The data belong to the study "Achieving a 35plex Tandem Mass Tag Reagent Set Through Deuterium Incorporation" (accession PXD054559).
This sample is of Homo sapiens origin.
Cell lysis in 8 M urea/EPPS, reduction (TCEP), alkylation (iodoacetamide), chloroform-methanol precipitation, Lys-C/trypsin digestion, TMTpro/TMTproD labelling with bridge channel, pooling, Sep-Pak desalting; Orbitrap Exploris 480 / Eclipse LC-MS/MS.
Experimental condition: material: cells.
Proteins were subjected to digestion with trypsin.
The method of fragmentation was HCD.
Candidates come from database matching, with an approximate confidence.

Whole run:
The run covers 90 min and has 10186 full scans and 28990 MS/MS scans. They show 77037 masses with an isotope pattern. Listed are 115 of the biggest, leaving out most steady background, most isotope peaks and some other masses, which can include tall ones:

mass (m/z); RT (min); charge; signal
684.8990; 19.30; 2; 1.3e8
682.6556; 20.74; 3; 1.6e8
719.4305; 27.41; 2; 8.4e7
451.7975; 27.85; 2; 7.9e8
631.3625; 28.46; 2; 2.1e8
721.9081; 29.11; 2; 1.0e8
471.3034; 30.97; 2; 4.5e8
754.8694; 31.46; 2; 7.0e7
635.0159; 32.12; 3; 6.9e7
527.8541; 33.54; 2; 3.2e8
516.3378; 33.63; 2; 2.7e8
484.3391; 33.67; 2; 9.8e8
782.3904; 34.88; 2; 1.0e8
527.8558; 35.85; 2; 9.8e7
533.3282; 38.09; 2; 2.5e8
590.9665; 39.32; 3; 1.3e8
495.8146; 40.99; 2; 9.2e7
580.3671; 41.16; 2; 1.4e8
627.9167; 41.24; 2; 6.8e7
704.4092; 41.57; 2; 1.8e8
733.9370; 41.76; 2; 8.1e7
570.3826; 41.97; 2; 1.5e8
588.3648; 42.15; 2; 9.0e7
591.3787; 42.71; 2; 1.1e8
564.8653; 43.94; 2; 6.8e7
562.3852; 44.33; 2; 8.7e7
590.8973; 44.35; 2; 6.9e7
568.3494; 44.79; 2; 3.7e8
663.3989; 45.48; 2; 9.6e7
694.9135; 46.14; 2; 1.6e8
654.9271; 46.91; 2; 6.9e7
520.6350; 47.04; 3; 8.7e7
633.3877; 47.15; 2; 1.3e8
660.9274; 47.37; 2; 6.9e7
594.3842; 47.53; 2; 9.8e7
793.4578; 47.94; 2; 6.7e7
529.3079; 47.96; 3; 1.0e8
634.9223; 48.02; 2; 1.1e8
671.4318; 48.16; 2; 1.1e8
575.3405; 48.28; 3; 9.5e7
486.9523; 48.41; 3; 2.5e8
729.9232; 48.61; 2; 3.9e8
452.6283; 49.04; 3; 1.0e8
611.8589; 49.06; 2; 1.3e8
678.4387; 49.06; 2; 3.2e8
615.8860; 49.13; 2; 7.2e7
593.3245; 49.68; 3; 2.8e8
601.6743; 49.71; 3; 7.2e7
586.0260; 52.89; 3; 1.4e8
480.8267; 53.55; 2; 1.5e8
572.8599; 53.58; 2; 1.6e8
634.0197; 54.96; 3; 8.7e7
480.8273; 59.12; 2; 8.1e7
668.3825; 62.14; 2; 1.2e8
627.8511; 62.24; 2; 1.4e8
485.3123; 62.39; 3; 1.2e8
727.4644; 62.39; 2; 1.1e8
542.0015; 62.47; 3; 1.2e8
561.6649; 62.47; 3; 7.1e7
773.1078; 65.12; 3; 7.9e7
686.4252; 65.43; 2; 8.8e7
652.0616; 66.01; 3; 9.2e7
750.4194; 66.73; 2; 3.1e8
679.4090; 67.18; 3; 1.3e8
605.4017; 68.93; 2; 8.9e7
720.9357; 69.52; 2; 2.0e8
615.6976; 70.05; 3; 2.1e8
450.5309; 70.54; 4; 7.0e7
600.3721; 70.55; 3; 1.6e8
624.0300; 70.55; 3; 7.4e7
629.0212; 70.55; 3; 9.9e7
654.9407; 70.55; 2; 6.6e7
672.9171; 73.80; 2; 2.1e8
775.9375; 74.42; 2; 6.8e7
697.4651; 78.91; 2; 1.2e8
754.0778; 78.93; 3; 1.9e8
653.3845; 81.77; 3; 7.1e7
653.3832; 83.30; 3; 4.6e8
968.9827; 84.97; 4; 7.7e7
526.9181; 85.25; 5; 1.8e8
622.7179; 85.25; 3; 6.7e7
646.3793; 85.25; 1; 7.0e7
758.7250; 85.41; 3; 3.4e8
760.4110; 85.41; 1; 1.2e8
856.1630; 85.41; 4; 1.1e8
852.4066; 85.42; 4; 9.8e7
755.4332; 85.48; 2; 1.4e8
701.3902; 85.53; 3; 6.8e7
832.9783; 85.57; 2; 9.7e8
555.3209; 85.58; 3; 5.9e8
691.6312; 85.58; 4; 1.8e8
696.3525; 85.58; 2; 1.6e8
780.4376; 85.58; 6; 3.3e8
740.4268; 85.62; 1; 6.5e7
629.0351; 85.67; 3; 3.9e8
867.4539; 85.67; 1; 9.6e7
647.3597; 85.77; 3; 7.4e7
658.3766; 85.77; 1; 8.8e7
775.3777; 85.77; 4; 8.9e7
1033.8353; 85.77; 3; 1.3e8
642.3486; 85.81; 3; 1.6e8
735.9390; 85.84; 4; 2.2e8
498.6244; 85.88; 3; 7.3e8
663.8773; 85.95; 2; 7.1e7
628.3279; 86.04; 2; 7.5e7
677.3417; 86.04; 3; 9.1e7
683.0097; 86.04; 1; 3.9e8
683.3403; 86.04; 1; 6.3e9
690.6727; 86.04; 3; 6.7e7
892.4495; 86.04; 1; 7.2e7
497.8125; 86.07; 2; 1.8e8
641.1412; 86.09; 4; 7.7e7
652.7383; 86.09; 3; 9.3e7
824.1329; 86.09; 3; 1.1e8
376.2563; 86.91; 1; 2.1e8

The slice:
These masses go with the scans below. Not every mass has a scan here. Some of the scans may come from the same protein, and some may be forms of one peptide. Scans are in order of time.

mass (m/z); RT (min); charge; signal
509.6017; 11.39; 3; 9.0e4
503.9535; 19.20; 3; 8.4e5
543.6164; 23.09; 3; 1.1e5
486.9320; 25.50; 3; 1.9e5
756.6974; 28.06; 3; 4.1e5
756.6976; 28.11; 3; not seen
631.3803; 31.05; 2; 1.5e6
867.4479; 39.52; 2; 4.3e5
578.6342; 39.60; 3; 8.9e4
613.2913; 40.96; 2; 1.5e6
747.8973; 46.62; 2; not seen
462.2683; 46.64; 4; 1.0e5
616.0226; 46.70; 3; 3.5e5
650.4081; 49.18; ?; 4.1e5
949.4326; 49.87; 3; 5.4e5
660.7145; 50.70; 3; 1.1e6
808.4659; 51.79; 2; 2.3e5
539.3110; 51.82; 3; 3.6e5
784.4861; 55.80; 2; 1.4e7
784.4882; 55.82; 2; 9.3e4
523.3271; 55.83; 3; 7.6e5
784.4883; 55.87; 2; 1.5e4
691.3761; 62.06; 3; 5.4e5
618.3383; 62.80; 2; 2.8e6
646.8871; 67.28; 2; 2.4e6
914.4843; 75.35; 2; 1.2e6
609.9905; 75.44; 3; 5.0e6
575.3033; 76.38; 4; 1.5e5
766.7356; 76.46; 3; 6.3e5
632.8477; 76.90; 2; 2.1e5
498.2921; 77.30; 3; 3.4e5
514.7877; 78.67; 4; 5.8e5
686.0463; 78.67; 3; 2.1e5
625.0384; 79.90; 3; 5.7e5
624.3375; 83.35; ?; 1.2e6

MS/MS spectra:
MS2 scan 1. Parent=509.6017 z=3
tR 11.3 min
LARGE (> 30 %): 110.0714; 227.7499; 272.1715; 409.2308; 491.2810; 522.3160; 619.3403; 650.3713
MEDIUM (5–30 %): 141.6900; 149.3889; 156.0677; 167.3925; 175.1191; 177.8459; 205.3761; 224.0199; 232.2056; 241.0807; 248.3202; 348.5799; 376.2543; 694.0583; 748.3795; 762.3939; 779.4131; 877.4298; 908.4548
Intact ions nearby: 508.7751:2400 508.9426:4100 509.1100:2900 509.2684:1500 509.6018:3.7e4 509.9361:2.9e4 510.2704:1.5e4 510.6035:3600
Best match: (tmtpro)-ADQEEQIHPR
Confidence: 0.99
Protein: LIM domain and actin-binding protein 1 (LIMA1, Q9UHB6)
Peak identities: y1 (175.12), y2 (272.17), y3 (409.23), y4 (522.32), y5 (650.37), y6 (779.41), y7 (908.45), b1 (376.25), b2 (491.28), b3 (619.34), b4 (748.38), b5 (877.43), y6-NH3 (762.39), immonium H (110.07)

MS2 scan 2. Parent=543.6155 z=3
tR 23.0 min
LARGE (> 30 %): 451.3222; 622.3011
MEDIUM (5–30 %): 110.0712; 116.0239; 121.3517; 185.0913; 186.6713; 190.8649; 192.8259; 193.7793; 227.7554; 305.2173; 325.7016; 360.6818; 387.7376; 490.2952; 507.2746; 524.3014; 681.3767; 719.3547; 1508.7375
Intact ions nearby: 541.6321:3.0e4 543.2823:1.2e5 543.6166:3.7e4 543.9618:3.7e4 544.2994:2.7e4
Best match: (tmtpro)-SDDPVEDDK(tmtpro) selected as M+1
Confidence: 0.99
Protein: RNA-binding region-containing protein 3 (RNPC3, Q96LT9)
Peak identities: y1 (451.32), y3 (681.38), b2 (507.27), b3 (622.30), b4 (719.35), tag ion (305.22)

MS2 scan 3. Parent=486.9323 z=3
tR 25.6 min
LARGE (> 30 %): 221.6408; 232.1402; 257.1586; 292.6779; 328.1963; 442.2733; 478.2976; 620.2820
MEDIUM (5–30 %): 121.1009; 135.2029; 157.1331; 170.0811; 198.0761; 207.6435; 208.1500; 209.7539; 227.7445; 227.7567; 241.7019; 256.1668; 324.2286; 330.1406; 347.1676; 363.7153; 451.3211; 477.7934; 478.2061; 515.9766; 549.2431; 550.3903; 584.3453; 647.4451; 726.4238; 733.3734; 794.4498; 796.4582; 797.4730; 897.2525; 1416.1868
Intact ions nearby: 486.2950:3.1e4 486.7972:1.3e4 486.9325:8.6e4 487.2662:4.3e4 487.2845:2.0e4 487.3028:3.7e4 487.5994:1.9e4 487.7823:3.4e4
Best match: (tmtpro)-HAAAALAAMN(deam)GR
Confidence: 0.99
Protein: Cytotoxic granule associated RNA binding protein TIA1 (TIA1, P31483)
Peak identities: y2 (232.14), y3 (347.17), y4 (478.21), y5 (549.24), y6 (620.28), y7 (733.37), b1 (442.27), b1 2+ (221.64), b2 2+ (257.16), b3 (584.35), b3 2+ (292.68), b4 2+ (328.20), b5 (726.42), b5 2+ (363.72), y3-NH3 (330.14), internal AAL (256.17)

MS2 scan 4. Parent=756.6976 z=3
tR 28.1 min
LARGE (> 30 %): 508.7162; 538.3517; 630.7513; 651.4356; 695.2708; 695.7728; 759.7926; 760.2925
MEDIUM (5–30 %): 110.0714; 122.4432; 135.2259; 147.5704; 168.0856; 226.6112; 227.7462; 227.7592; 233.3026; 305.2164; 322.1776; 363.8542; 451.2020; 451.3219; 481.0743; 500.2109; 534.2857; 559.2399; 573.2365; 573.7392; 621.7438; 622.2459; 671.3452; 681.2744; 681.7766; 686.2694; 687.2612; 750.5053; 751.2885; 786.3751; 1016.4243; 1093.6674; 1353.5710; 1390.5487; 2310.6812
Best match: (tmtpro)-NDHDDDEDEEVISK(tmtpro)
Confidence: 0.99
Protein: General transcription factor 3C polypeptide 1 (GTF3C1, Q12789)
Peak identities: y1 (451.32), y2 (538.35), y3 (651.44), y4 (750.51), b2 (534.29), b3 (671.35), b4 (786.38), b5 2+ (451.20), b6 (1016.42), b6 2+ (508.72), b7 2+ (573.24), b8 2+ (630.75), b9 2+ (695.27), b10 2+ (759.79), b8-H2O 2+ (621.74), b9-H2O 2+ (686.27), immonium H (110.07), tag ion (305.22), b7 2+ isotope (573.74), b8-H2O 2+ isotope (622.25), b9 2+ isotope (695.77), b10 2+ isotope (760.29)

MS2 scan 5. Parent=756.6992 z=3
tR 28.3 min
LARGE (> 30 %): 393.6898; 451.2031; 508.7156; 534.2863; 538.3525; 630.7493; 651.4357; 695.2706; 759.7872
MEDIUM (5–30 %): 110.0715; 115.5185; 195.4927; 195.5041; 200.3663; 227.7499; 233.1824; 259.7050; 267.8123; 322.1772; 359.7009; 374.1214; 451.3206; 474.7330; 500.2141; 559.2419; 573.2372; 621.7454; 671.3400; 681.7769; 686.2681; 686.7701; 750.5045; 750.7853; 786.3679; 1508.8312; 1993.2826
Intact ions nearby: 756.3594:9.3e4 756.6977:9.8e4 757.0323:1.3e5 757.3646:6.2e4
The same precursor as scan 4 and at about the same time. The peaks in common include that scan's b7 2+, b8 2+, b9 2+, b10 2+, y1, y2, y3 and y4.
Best match: (tmtpro)-NDHDDDEDEEVISK(tmtpro)
Confidence: 0.99
Protein: General transcription factor 3C polypeptide 1 (GTF3C1, Q12789)
Peak identities: y1 (451.32), y2 (538.35), y3 (651.44), y4 (750.50), b2 (534.29), b3 (671.34), b4 (786.37), b4 2+ (393.69), b5 2+ (451.20), b6 2+ (508.72), b7 2+ (573.24), b8 2+ (630.75), b9 2+ (695.27), b10 2+ (759.79), b8-H2O 2+ (621.75), b9-H2O 2+ (686.27), b10-H2O 2+ (750.79), internal EDE (374.12), immonium H (110.07), b9-H2O 2+ isotope (686.77)

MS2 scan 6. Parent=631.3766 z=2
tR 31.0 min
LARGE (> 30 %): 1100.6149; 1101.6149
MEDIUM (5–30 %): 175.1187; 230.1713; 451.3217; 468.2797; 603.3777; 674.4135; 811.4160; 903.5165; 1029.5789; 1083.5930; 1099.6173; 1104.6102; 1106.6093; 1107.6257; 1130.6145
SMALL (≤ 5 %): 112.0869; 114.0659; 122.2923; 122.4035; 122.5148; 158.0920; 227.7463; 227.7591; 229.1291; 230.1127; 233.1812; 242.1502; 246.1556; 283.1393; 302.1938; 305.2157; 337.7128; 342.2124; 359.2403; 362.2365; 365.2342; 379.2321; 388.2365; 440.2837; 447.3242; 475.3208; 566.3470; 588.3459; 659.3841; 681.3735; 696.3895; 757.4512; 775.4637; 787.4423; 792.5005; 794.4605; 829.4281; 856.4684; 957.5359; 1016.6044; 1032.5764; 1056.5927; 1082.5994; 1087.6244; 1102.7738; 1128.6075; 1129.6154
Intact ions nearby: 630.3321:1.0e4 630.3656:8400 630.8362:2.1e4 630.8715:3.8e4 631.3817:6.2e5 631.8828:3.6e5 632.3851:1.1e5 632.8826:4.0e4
Best match: (tmtpro)-GLQATQLAR
Confidence: 0.90
Protein: Thiosulfate:glutathione sulfurtransferase (TSTD1, Q8NFU3)
Peak identities: y1 (175.12), y2 (246.16), y3 (359.24), y5 (588.35), y6 (659.38), y7 (787.44), b1 (362.24), b2 (475.32), b3 (603.38), b4 (674.41), b5 (775.46), b6 (903.52), b7 (1016.60), y1-NH3 (158.09), y2-NH3 (229.13), y3-NH3 (342.21), b5-H2O (757.45), a2 (447.32), immonium R-NH3 (112.09), tag ion (305.22)

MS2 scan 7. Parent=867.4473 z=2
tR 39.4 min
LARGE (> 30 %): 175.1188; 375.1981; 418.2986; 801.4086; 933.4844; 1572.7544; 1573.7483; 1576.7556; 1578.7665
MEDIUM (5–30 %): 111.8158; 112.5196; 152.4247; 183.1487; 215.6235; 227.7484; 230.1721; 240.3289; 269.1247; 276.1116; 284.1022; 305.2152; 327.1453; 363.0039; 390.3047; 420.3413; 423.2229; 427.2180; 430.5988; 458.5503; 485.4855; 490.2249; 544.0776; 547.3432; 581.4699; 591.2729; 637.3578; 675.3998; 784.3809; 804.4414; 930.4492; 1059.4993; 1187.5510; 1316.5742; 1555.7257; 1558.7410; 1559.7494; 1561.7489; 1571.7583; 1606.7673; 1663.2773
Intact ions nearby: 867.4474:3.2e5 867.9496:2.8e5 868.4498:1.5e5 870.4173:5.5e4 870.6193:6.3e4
Best match: (tmtpro)-LEQEEPLTDAER
Confidence: 0.99
Protein: Tight junction-associated protein 1 (TJAP1, Q5JTD0)
Peak identities: y1 (175.12), y3 (375.20), y4 (490.22), y5 (591.27), y7 (801.41), y8 (930.45), y9 (1059.50), y10 (1187.55), b1 (418.30), b2 (547.34), b3 (675.40), b4 (804.44), b5 (933.48), y7-NH3 (784.38), a1 (390.30), internal PLTD (427.22), tag ion (305.22)

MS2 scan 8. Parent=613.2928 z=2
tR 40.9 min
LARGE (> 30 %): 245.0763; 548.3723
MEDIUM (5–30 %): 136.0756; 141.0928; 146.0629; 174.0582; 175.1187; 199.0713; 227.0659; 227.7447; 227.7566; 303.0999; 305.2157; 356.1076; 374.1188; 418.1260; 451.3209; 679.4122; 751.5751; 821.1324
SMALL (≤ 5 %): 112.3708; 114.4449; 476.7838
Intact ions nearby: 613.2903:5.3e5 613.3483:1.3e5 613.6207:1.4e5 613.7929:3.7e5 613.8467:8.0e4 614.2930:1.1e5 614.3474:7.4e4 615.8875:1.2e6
Best match: (ac)-MEDEMPK(tmtpro)
Confidence: 0.99
Protein: Cytotoxic granule associated RNA binding protein TIA1 (TIA1, P31483)
Peak identities: y1 (451.32), y2 (548.37), y3 (679.41), b1 (174.06), b2 (303.10), b3 (418.13), a1 (146.06), internal ED-H2O (227.07), internal ED (245.08), internal EDE-H2O (356.11), internal EDE (374.12), tag ion (305.22)

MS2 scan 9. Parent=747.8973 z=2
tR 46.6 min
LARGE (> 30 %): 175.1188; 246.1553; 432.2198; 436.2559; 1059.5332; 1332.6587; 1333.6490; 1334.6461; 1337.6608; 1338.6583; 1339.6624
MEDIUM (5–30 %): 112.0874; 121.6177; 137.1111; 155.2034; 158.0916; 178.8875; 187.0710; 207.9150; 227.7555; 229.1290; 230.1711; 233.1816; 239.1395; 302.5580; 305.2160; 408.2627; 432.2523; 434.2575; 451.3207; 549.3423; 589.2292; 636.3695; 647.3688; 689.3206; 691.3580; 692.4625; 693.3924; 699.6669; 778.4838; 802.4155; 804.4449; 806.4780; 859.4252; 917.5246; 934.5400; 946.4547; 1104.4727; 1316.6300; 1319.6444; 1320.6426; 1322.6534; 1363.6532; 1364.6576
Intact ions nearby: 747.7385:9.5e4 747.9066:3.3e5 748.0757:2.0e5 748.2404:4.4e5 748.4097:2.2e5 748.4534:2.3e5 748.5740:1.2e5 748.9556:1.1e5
Best match: (tmtpro)-MLSGIGAEGEAR
Confidence: 0.99
Protein: Chromatin assembly factor 1 subunit B (CHAF1B, Q13112)
Peak identities: y1 (175.12), y2 (246.16), y4 (432.22), y7 (689.32), y8 (802.42), y9 (859.43), y10 (946.45), y11 (1059.53), b1 (436.26), b2 (549.34), b3 (636.37), b4 (693.39), b5 (806.48), b7 (934.54), y1-NH3 (158.09), y2-NH3 (229.13), a1 (408.26), a5 (778.48), immonium R-NH3 (112.09), tag ion (305.22)

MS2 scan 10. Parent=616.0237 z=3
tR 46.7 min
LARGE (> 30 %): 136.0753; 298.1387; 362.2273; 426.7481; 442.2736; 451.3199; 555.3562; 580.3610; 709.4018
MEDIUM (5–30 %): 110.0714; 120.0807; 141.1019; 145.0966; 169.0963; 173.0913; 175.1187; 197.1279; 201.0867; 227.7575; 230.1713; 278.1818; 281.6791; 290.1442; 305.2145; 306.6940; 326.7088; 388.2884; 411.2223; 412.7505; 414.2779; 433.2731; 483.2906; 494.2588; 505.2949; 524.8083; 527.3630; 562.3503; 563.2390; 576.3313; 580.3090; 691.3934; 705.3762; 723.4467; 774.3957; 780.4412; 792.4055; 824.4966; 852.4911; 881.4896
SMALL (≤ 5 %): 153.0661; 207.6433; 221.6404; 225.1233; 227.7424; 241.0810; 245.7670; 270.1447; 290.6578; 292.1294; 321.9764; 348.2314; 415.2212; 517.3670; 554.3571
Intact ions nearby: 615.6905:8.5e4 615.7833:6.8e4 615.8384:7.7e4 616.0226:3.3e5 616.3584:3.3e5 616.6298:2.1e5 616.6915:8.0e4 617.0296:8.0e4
Best match: (tmtpro)-HLPAELTAEEK(tmtpro)
Confidence: 0.99
Protein: RNA-binding region-containing protein 3 (RNPC3, Q96LT9)
Peak identities: y1 (451.32), y2 (580.36), y3 (709.40), y4 (780.44), y5 (881.49), b1 (442.27), b1 2+ (221.64), b2 (555.36), b2 2+ (278.18), b3 2+ (326.71), b4 (723.45), b4 2+ (362.23), b5 (852.49), b5 2+ (426.75), b6 2+ (483.29), y2-H2O (562.35), y2-H2O 2+ (281.68), y3-H2O (691.39), b7-H2O 2+ (524.81), a1 (414.28), a2 (527.36), a5 (824.50), internal PA-CO (141.10), internal TA-CO (145.10), internal PA (169.10), internal TA (173.09), internal AE (201.09), internal PAE (298.14), internal LPAE (411.22), internal AELT (415.22), immonium H (110.07), tag ion (305.21)

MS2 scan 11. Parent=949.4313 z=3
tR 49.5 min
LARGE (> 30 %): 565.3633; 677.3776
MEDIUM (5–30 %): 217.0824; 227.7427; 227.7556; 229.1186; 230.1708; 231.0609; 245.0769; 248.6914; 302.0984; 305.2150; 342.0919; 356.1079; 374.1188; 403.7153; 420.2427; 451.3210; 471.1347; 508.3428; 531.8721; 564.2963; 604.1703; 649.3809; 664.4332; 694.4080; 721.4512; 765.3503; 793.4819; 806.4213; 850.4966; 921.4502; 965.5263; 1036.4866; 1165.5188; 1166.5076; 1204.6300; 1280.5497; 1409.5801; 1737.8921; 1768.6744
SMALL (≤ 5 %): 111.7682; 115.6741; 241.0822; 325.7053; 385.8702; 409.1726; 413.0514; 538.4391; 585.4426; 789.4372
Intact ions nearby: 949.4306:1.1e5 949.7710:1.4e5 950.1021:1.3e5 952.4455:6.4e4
Best match: (tmtpro)-DGSLEDDEDEEDDLDEGVGGK(tmtpro)
Confidence: 0.99
Protein: General transcription factor 3C polypeptide 1 (GTF3C1, Q12789)
Peak identities: y1 (451.32), y2 (508.34), y3 (565.36), y4 (664.43), y5 (721.45), y6 (850.50), y7 (965.53), b1 (420.24), b3 (564.30), b4 (677.38), b5 (806.42), b6 (921.45), b7 (1036.49), b8 (1165.52), b9 (1280.55), b10 (1409.58), b13 (1768.67), a4 (649.38), internal ED-CO (217.08), internal DL (229.12), internal DD (231.06), internal ED (245.08), internal DEG (302.10), internal EDE-H2O (356.11), internal EDE (374.12), tag ion (305.22)

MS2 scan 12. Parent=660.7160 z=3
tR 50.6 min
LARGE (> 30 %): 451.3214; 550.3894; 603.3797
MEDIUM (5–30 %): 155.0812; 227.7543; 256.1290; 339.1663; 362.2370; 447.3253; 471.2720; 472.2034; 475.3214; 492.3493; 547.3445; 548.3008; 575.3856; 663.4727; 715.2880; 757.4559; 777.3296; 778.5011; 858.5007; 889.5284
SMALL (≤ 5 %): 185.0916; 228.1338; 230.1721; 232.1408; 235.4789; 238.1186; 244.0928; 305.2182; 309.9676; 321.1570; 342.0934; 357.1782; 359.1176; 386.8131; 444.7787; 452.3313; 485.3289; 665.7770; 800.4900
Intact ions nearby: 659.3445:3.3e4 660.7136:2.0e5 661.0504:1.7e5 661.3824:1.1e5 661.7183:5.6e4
Best match: (tmtpro)-GLQPGTTDQDLVK(tmtpro)
Confidence: 0.99
Protein: RNA-binding motif, single-stranded-interacting protein 2 (RBMS2, Q15434)
Peak identities: y1 (451.32), y2 (550.39), y3 (663.47), y4 (778.50), b1 (362.24), b2 (475.32), b3 (603.38), b5 (757.46), b6 (858.50), y5-NH3 (889.53), y5-H2O 2+ (444.78), a2 (447.33), a3 (575.39), internal PG (155.08), internal PGT-H2O (238.12), internal DQ (244.09), internal PGT (256.13), internal QDL (357.18), internal DQD (359.12), internal DQDL (472.20)

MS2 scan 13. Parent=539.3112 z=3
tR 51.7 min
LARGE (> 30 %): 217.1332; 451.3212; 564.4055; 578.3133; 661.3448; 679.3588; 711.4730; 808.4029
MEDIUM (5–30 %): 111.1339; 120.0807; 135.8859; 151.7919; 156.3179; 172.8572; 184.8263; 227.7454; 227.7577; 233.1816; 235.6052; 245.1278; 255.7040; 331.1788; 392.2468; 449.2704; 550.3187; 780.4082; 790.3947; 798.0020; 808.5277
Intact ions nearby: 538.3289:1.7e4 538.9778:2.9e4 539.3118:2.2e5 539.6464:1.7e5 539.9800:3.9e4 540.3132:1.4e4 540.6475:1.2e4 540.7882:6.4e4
Best match: (tmtpro)-SGETEPFLK(tmtpro)
Confidence: 0.99
Protein: B-cell CLL/lymphoma 9-like protein (BCL9L, Q86UU0)
Peak identities: y1 (451.32), y2 (564.41), y3 (711.47), y4 (808.53), b1 (392.25), b2 (449.27), b3 (578.31), b4 (679.36), b5 (808.40), b4-H2O (661.34), b5-H2O (790.39), a3 (550.32), a5 (780.41), internal PF-CO (217.13), internal PF (245.13), immonium F (120.08)

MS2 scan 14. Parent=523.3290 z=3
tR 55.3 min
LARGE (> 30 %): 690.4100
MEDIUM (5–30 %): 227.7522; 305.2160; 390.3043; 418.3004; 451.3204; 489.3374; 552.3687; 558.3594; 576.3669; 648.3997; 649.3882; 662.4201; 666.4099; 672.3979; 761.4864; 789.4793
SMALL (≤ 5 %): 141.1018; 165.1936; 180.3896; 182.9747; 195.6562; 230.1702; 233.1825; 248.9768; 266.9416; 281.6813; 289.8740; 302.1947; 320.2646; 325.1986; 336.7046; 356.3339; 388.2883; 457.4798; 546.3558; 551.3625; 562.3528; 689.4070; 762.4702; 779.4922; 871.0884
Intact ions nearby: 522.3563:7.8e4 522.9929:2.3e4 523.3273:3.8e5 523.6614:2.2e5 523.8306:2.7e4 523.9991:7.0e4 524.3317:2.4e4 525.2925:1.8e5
Best match: (tmtpro)-IASNVLNTK(tmtpro)
Confidence: 0.99
Protein: General transcription factor 3C polypeptide 1 (GTF3C1, Q12789)
Peak identities: y1 (451.32), y2 (552.37), y3 (666.41), y4 (779.49), b1 (418.30), b2 (489.34), b3 (576.37), b4 (690.41), b5 (789.48), y3-H2O (648.40), y3-NH3 (649.39), y3-NH3 2+ (325.20), y4-H2O (761.49), y4-NH3 (762.47), b3-H2O (558.36), b4-H2O (672.40), a1 (390.30), a4 (662.42), tag ion (305.22)

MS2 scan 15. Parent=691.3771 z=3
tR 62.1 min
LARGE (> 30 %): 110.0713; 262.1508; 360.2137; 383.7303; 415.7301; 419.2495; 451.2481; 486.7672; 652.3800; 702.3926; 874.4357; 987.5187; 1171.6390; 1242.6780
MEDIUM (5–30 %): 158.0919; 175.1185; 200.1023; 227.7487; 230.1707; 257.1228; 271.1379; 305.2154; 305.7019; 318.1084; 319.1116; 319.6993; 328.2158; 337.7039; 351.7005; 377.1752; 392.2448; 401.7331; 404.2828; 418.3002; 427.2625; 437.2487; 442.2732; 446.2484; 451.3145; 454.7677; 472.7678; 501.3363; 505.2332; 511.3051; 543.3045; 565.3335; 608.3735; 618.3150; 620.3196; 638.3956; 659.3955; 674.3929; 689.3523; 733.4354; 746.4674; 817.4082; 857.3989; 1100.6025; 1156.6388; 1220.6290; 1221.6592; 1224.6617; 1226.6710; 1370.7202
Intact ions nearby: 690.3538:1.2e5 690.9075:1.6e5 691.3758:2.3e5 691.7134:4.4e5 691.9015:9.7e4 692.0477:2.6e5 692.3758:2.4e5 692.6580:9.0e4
Best match: (tmtpro)-LM(ox)HQAALLGQALQDSR
Confidence: 0.99
Protein: Thioredoxin reductase 1, cytoplasmic (TXNRD1, Q16881)
Peak identities: y1 (175.12), y2 (262.15), y3 (377.18), y4 (505.23), y5 (618.32), y6 (689.35), y7 (817.41), y8 (874.44), y9 (987.52), y10 (1100.60), y11 (1171.64), y12 (1242.68), y13 (1370.72), b1 (418.30), b2 (565.33), b3 (702.39), b3 2+ (351.70), b4 2+ (415.73), b5 2+ (451.25), b6 2+ (486.77), b7 2+ (543.30), y1-NH3 (158.09), y8-NH3 (857.40), y12-H2O (1224.66), b2-CH4SO (501.34), b3-CH4SO (638.40), a3 (674.39), internal QA (200.10), internal GQA (257.12), internal QAA (271.14), immonium H (110.07), tag ion (305.22)

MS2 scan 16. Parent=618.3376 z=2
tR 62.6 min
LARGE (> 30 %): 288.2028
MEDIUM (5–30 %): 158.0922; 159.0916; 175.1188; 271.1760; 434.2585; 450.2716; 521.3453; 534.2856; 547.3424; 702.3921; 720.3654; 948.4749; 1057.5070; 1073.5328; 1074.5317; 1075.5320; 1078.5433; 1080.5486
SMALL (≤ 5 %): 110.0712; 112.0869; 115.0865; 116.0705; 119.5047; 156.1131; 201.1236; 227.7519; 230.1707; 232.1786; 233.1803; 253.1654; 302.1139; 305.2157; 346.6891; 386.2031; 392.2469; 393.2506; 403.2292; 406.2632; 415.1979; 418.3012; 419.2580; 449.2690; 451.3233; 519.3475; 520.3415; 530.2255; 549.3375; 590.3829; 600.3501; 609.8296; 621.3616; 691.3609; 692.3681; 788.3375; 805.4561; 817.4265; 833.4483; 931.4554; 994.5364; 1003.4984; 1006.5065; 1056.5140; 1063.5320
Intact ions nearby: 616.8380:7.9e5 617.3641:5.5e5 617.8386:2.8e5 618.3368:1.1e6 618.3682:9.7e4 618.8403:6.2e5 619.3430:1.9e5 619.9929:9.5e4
Best match: (tmtpro)-NDWLDLR
Confidence: 0.99
Protein: WD repeat-containing protein 74 (WDR74, Q6RFH5)
Peak identities: y1 (175.12), y2 (288.20), y3 (403.23), y5 (702.39), y6 (817.43), b1 (419.26), b2 (534.29), b3 (720.37), b4 (833.45), b5 (948.47), y1-NH3 (158.09), y2-NH3 (271.18), y3-NH3 (386.20), b5-NH3 (931.46), a3 (692.37), a4 (805.46), precursor-NH3 2+ (609.83), internal DW (302.11), internal DWL (415.20), internal DWLD (530.23), immonium R-NH3 (112.09), immonium W (159.09), tag ion (305.22)

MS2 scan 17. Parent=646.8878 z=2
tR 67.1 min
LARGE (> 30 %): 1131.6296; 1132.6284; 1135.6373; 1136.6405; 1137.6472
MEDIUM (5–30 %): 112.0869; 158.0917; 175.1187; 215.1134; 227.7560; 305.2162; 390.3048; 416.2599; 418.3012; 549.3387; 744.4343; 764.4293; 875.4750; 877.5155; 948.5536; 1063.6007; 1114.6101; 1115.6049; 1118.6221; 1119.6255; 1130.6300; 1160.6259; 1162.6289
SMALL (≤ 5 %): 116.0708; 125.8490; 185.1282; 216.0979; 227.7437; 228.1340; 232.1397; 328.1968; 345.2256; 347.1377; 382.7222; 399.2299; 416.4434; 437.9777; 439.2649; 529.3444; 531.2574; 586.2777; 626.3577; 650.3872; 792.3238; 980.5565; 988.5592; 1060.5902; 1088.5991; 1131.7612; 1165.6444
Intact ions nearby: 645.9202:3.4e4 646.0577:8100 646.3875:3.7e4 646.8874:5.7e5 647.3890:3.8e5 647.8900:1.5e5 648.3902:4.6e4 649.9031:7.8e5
Best match: (tmtpro)-LMTNLALGR
Confidence: 0.99
Protein: Cytoplasmic tRNA 2-thiolation protein 2 (CTU2, Q2VPK5)
Peak identities: y1 (175.12), y2 (232.14), y3 (345.23), y4 (416.26), y5 (529.34), y7 (744.43), y8 (875.48), b1 (418.30), b2 (549.34), b3 (650.39), b4 (764.43), b5 (877.52), b6 (948.55), y1-NH3 (158.09), y2-NH3 (215.11), y3-NH3 (328.20), y4-NH3 (399.23), y6-NH3 (626.36), a1 (390.30), internal MTN (347.14), immonium R-NH3 (112.09), tag ion (305.22)

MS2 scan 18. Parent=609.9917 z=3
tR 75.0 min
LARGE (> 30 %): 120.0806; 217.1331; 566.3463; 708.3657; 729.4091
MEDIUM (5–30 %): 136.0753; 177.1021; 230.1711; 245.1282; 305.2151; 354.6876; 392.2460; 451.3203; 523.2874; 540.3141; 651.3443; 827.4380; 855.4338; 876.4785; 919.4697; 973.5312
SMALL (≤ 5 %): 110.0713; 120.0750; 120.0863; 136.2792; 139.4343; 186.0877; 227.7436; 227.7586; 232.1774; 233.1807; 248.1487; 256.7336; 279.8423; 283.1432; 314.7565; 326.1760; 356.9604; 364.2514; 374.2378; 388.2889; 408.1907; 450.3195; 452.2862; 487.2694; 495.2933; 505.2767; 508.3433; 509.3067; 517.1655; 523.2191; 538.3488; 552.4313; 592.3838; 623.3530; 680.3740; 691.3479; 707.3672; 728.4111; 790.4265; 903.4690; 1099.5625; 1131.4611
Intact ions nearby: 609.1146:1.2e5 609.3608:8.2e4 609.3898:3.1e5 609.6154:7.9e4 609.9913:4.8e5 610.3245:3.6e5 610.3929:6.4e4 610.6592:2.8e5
Best match: (tmtpro)-SMQGFPFYDK(tmtpro)
Confidence: 0.99
Protein: U1 small nuclear ribonucleoprotein A (SNRPA, P09012)
Peak identities: y1 (451.32), y2 (566.35), y3 (729.41), y4 (876.48), y5 (973.53), y5 2+ (487.27), b1 (392.25), b2 (523.29), b3 (651.34), b4 (708.37), b5 (855.43), b7 (1099.56), b2-H2O (505.28), a1 (364.25), a2 (495.29), a3 (623.35), a4 (680.37), a5 (827.44), internal QG (186.09), internal FP-CO (217.13), internal FP (245.13), internal PFY (408.19), internal PFYD (523.22), immonium F (120.08), immonium Y (136.08), tag ion (305.22)

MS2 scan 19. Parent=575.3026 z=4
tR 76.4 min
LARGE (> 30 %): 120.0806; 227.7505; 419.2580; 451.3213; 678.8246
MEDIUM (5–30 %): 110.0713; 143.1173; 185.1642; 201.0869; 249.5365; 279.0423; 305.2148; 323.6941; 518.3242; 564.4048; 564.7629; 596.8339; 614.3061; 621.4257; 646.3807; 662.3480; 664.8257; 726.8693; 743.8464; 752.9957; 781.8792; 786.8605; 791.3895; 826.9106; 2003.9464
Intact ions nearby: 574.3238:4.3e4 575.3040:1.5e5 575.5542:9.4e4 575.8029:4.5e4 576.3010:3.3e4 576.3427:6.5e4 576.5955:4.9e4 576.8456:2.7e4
Best match: (tmtpro)-NVQAEEMVEFSSGLK(tmtpro), carrying a sodium ion in place of a proton (+21.982 Da) at an undetermined site
Confidence: 0.90
Protein: ATP synthase F(1) complex subunit alpha, mitochondrial (ATP5F1A, P25705)
Peak identities: y1 (451.32), y2 (564.40), y3 (621.43), y8 2+ (596.83), y9 2+ (662.35), y10 2+ (726.87), y11 2+ (791.39), y12 2+ (826.91), b1 (419.26), b2 (518.32), b3 (646.38), internal AE (201.09), immonium F (120.08), tag ion (305.21)

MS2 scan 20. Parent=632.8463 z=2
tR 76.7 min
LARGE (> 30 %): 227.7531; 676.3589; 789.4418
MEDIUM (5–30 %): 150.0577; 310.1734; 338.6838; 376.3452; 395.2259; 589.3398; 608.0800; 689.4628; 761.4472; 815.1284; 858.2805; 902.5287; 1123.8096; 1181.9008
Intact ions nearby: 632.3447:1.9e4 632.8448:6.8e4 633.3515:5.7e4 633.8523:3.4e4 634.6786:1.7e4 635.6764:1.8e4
Best match: no peptide assigned

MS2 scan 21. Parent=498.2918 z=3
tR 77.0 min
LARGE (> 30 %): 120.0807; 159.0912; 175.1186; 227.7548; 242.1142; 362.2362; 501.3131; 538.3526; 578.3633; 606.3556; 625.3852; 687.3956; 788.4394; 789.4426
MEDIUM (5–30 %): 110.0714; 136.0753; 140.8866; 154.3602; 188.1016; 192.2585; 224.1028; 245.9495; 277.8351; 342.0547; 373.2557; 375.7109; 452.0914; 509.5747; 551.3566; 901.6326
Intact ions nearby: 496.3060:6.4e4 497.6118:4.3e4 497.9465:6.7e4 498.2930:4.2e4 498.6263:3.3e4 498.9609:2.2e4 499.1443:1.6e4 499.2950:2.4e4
Best match: (tmtpro)-GPFVTWQVVR
Confidence: 0.99
Protein: General transcription factor 3C polypeptide 1 (GTF3C1, Q12789)
Peak identities: y1 (175.12), y3 (373.26), y4 (501.31), y5 (687.40), y6 (788.44), b1 (362.24), b3 (606.36), a3 (578.36), immonium F (120.08), immonium W (159.09)

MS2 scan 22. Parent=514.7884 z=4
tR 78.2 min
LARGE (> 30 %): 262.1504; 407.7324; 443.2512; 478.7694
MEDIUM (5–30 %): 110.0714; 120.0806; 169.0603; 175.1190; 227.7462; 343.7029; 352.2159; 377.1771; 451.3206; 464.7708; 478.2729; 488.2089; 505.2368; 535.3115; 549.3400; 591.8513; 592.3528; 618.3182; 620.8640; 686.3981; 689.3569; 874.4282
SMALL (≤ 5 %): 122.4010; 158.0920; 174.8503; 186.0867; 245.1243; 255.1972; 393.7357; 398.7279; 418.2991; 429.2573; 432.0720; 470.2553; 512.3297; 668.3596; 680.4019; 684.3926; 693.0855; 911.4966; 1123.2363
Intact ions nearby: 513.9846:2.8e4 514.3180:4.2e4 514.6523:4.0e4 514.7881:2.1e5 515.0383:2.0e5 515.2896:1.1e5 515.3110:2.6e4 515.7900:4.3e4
Compared with scan 15, the neutral mass is about 15.98 Da lighter. The peaks in common include that scan's b1, y1, y2, y3, y4, y5 and y6. Shifted by that mass, divided by the ion's charge: scan 15's b2 to 549.34, b3 to 686.40, b3 2+ to 343.70, b4 2+ to 407.73, b5 2+ to 443.25.
Best match: (tmtpro)-LMHQAALLGQALQDSR
Confidence: 0.99
Protein: Thioredoxin reductase 1, cytoplasmic (TXNRD1, Q16881)
Peak identities: y1 (175.12), y2 (262.15), y3 (377.18), y4 (505.24), y5 (618.32), y6 (689.36), b1 (418.30), b2 (549.34), b3 (686.40), b3 2+ (343.70), b4 2+ (407.73), b5 2+ (443.25), b6 2+ (478.77), b7 2+ (535.31), b8 2+ (591.85), b10 2+ (684.39), y1-NH3 (158.09), y2-NH3 (245.12), y4-NH3 (488.21), b4-H2O 2+ (398.73), b6-NH3 2+ (470.26), internal GQ (186.09), immonium H (110.07), b8 2+ isotope (592.35)

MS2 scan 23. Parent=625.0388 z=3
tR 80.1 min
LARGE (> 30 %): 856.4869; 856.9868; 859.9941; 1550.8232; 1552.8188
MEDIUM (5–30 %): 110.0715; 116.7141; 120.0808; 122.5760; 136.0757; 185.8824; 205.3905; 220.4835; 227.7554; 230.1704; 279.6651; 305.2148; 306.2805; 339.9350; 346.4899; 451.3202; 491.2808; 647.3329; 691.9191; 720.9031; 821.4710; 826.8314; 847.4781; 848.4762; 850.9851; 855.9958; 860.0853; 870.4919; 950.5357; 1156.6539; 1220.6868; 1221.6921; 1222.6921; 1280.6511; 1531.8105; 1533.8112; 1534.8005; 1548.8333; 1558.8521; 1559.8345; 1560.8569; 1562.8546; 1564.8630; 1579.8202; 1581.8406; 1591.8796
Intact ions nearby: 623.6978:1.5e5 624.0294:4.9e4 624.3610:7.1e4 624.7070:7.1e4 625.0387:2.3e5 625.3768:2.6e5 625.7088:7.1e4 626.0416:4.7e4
Best match: no confident match

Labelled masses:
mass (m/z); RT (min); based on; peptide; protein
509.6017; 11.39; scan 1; (tmtpro)-ADQEEQIHPR; LIMA1
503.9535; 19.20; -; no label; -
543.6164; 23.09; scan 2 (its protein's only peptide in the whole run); (tmtpro)-SDDPVEDDK(tmtpro) selected as M+1; RNPC3 (rests on one peptide)
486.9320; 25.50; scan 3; (tmtpro)-HAAAALAAMN(deam)GR; TIA1
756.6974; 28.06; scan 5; (tmtpro)-NDHDDDEDEEVISK(tmtpro); GTF3C1
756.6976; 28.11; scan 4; (tmtpro)-NDHDDDEDEEVISK(tmtpro); GTF3C1
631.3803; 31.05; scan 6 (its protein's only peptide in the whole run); (tmtpro)-GLQATQLAR; TSTD1 (rests on one peptide)
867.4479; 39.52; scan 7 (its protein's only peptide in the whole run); (tmtpro)-LEQEEPLTDAER; TJAP1 (rests on one peptide)
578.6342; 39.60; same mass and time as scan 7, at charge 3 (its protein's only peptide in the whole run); (tmtpro)-LEQEEPLTDAER; TJAP1 (rests on one peptide)
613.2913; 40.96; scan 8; (ac)-MEDEMPK(tmtpro); TIA1
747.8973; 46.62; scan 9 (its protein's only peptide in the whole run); (tmtpro)-MLSGIGAEGEAR; CHAF1B (rests on one peptide)
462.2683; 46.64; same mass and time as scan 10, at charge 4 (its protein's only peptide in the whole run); (tmtpro)-HLPAELTAEEK(tmtpro); RNPC3 (rests on one peptide)
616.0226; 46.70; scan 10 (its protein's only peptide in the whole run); (tmtpro)-HLPAELTAEEK(tmtpro); RNPC3 (rests on one peptide)
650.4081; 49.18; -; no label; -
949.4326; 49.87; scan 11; (tmtpro)-DGSLEDDEDEEDDLDEGVGGK(tmtpro); GTF3C1
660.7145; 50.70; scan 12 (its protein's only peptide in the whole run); (tmtpro)-GLQPGTTDQDLVK(tmtpro); RBMS2 (rests on one peptide)
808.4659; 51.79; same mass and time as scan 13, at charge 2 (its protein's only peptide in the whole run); (tmtpro)-SGETEPFLK(tmtpro); BCL9L (rests on one peptide)
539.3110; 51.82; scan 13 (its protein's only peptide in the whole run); (tmtpro)-SGETEPFLK(tmtpro); BCL9L (rests on one peptide)
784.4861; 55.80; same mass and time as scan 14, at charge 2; (tmtpro)-IASNVLNTK(tmtpro); GTF3C1
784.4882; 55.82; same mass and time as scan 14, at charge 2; (tmtpro)-IASNVLNTK(tmtpro); GTF3C1
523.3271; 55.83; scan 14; (tmtpro)-IASNVLNTK(tmtpro); GTF3C1
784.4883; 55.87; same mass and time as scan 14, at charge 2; (tmtpro)-IASNVLNTK(tmtpro); GTF3C1
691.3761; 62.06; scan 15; (tmtpro)-LM(ox)HQAALLGQALQDSR; TXNRD1
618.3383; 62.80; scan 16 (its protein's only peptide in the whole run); (tmtpro)-NDWLDLR; WDR74 (rests on one peptide)
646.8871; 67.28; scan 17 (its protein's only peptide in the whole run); (tmtpro)-LMTNLALGR; CTU2 (rests on one peptide)
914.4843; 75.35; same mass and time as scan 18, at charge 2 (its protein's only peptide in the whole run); (tmtpro)-SMQGFPFYDK(tmtpro); SNRPA (rests on one peptide)
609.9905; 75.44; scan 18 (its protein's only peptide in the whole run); (tmtpro)-SMQGFPFYDK(tmtpro); SNRPA (rests on one peptide)
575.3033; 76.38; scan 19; (tmtpro)-NVQAEEMVEFSSGLK(tmtpro) plus a sodium ion in place of a proton (+21.982 Da), site not determined; ATP5F1A
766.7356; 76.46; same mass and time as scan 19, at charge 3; (tmtpro)-NVQAEEMVEFSSGLK(tmtpro) + a sodium ion in place of a proton (+21.982 Da) (site open); ATP5F1A
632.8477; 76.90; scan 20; no label; -
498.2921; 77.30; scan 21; (tmtpro)-GPFVTWQVVR; GTF3C1
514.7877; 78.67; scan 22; (tmtpro)-LMHQAALLGQALQDSR; TXNRD1
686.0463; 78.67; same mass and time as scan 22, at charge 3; (tmtpro)-LMHQAALLGQALQDSR; TXNRD1
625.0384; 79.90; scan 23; no label; -
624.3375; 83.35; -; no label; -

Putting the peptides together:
- Scans 2 and 10: 2 peptides of RNA-binding region-containing protein 3 (RNPC3, Q96LT9). These scans cover residues 33-43 and 121-129 of its 517 residues.
- Scans 3 and 8: 2 peptides of Cytotoxic granule associated RNA binding protein TIA1 (TIA1, P31483). These scans cover residues 1-7 and 58-69 of its 386 residues.
- Scans 4, 5, 11, 14 and 21: 4 peptides of General transcription factor 3C polypeptide 1 (GTF3C1, Q12789). These scans cover residues 342-355, 1278-1286, 1289-1298 and 1609-1629 of its 2109 residues.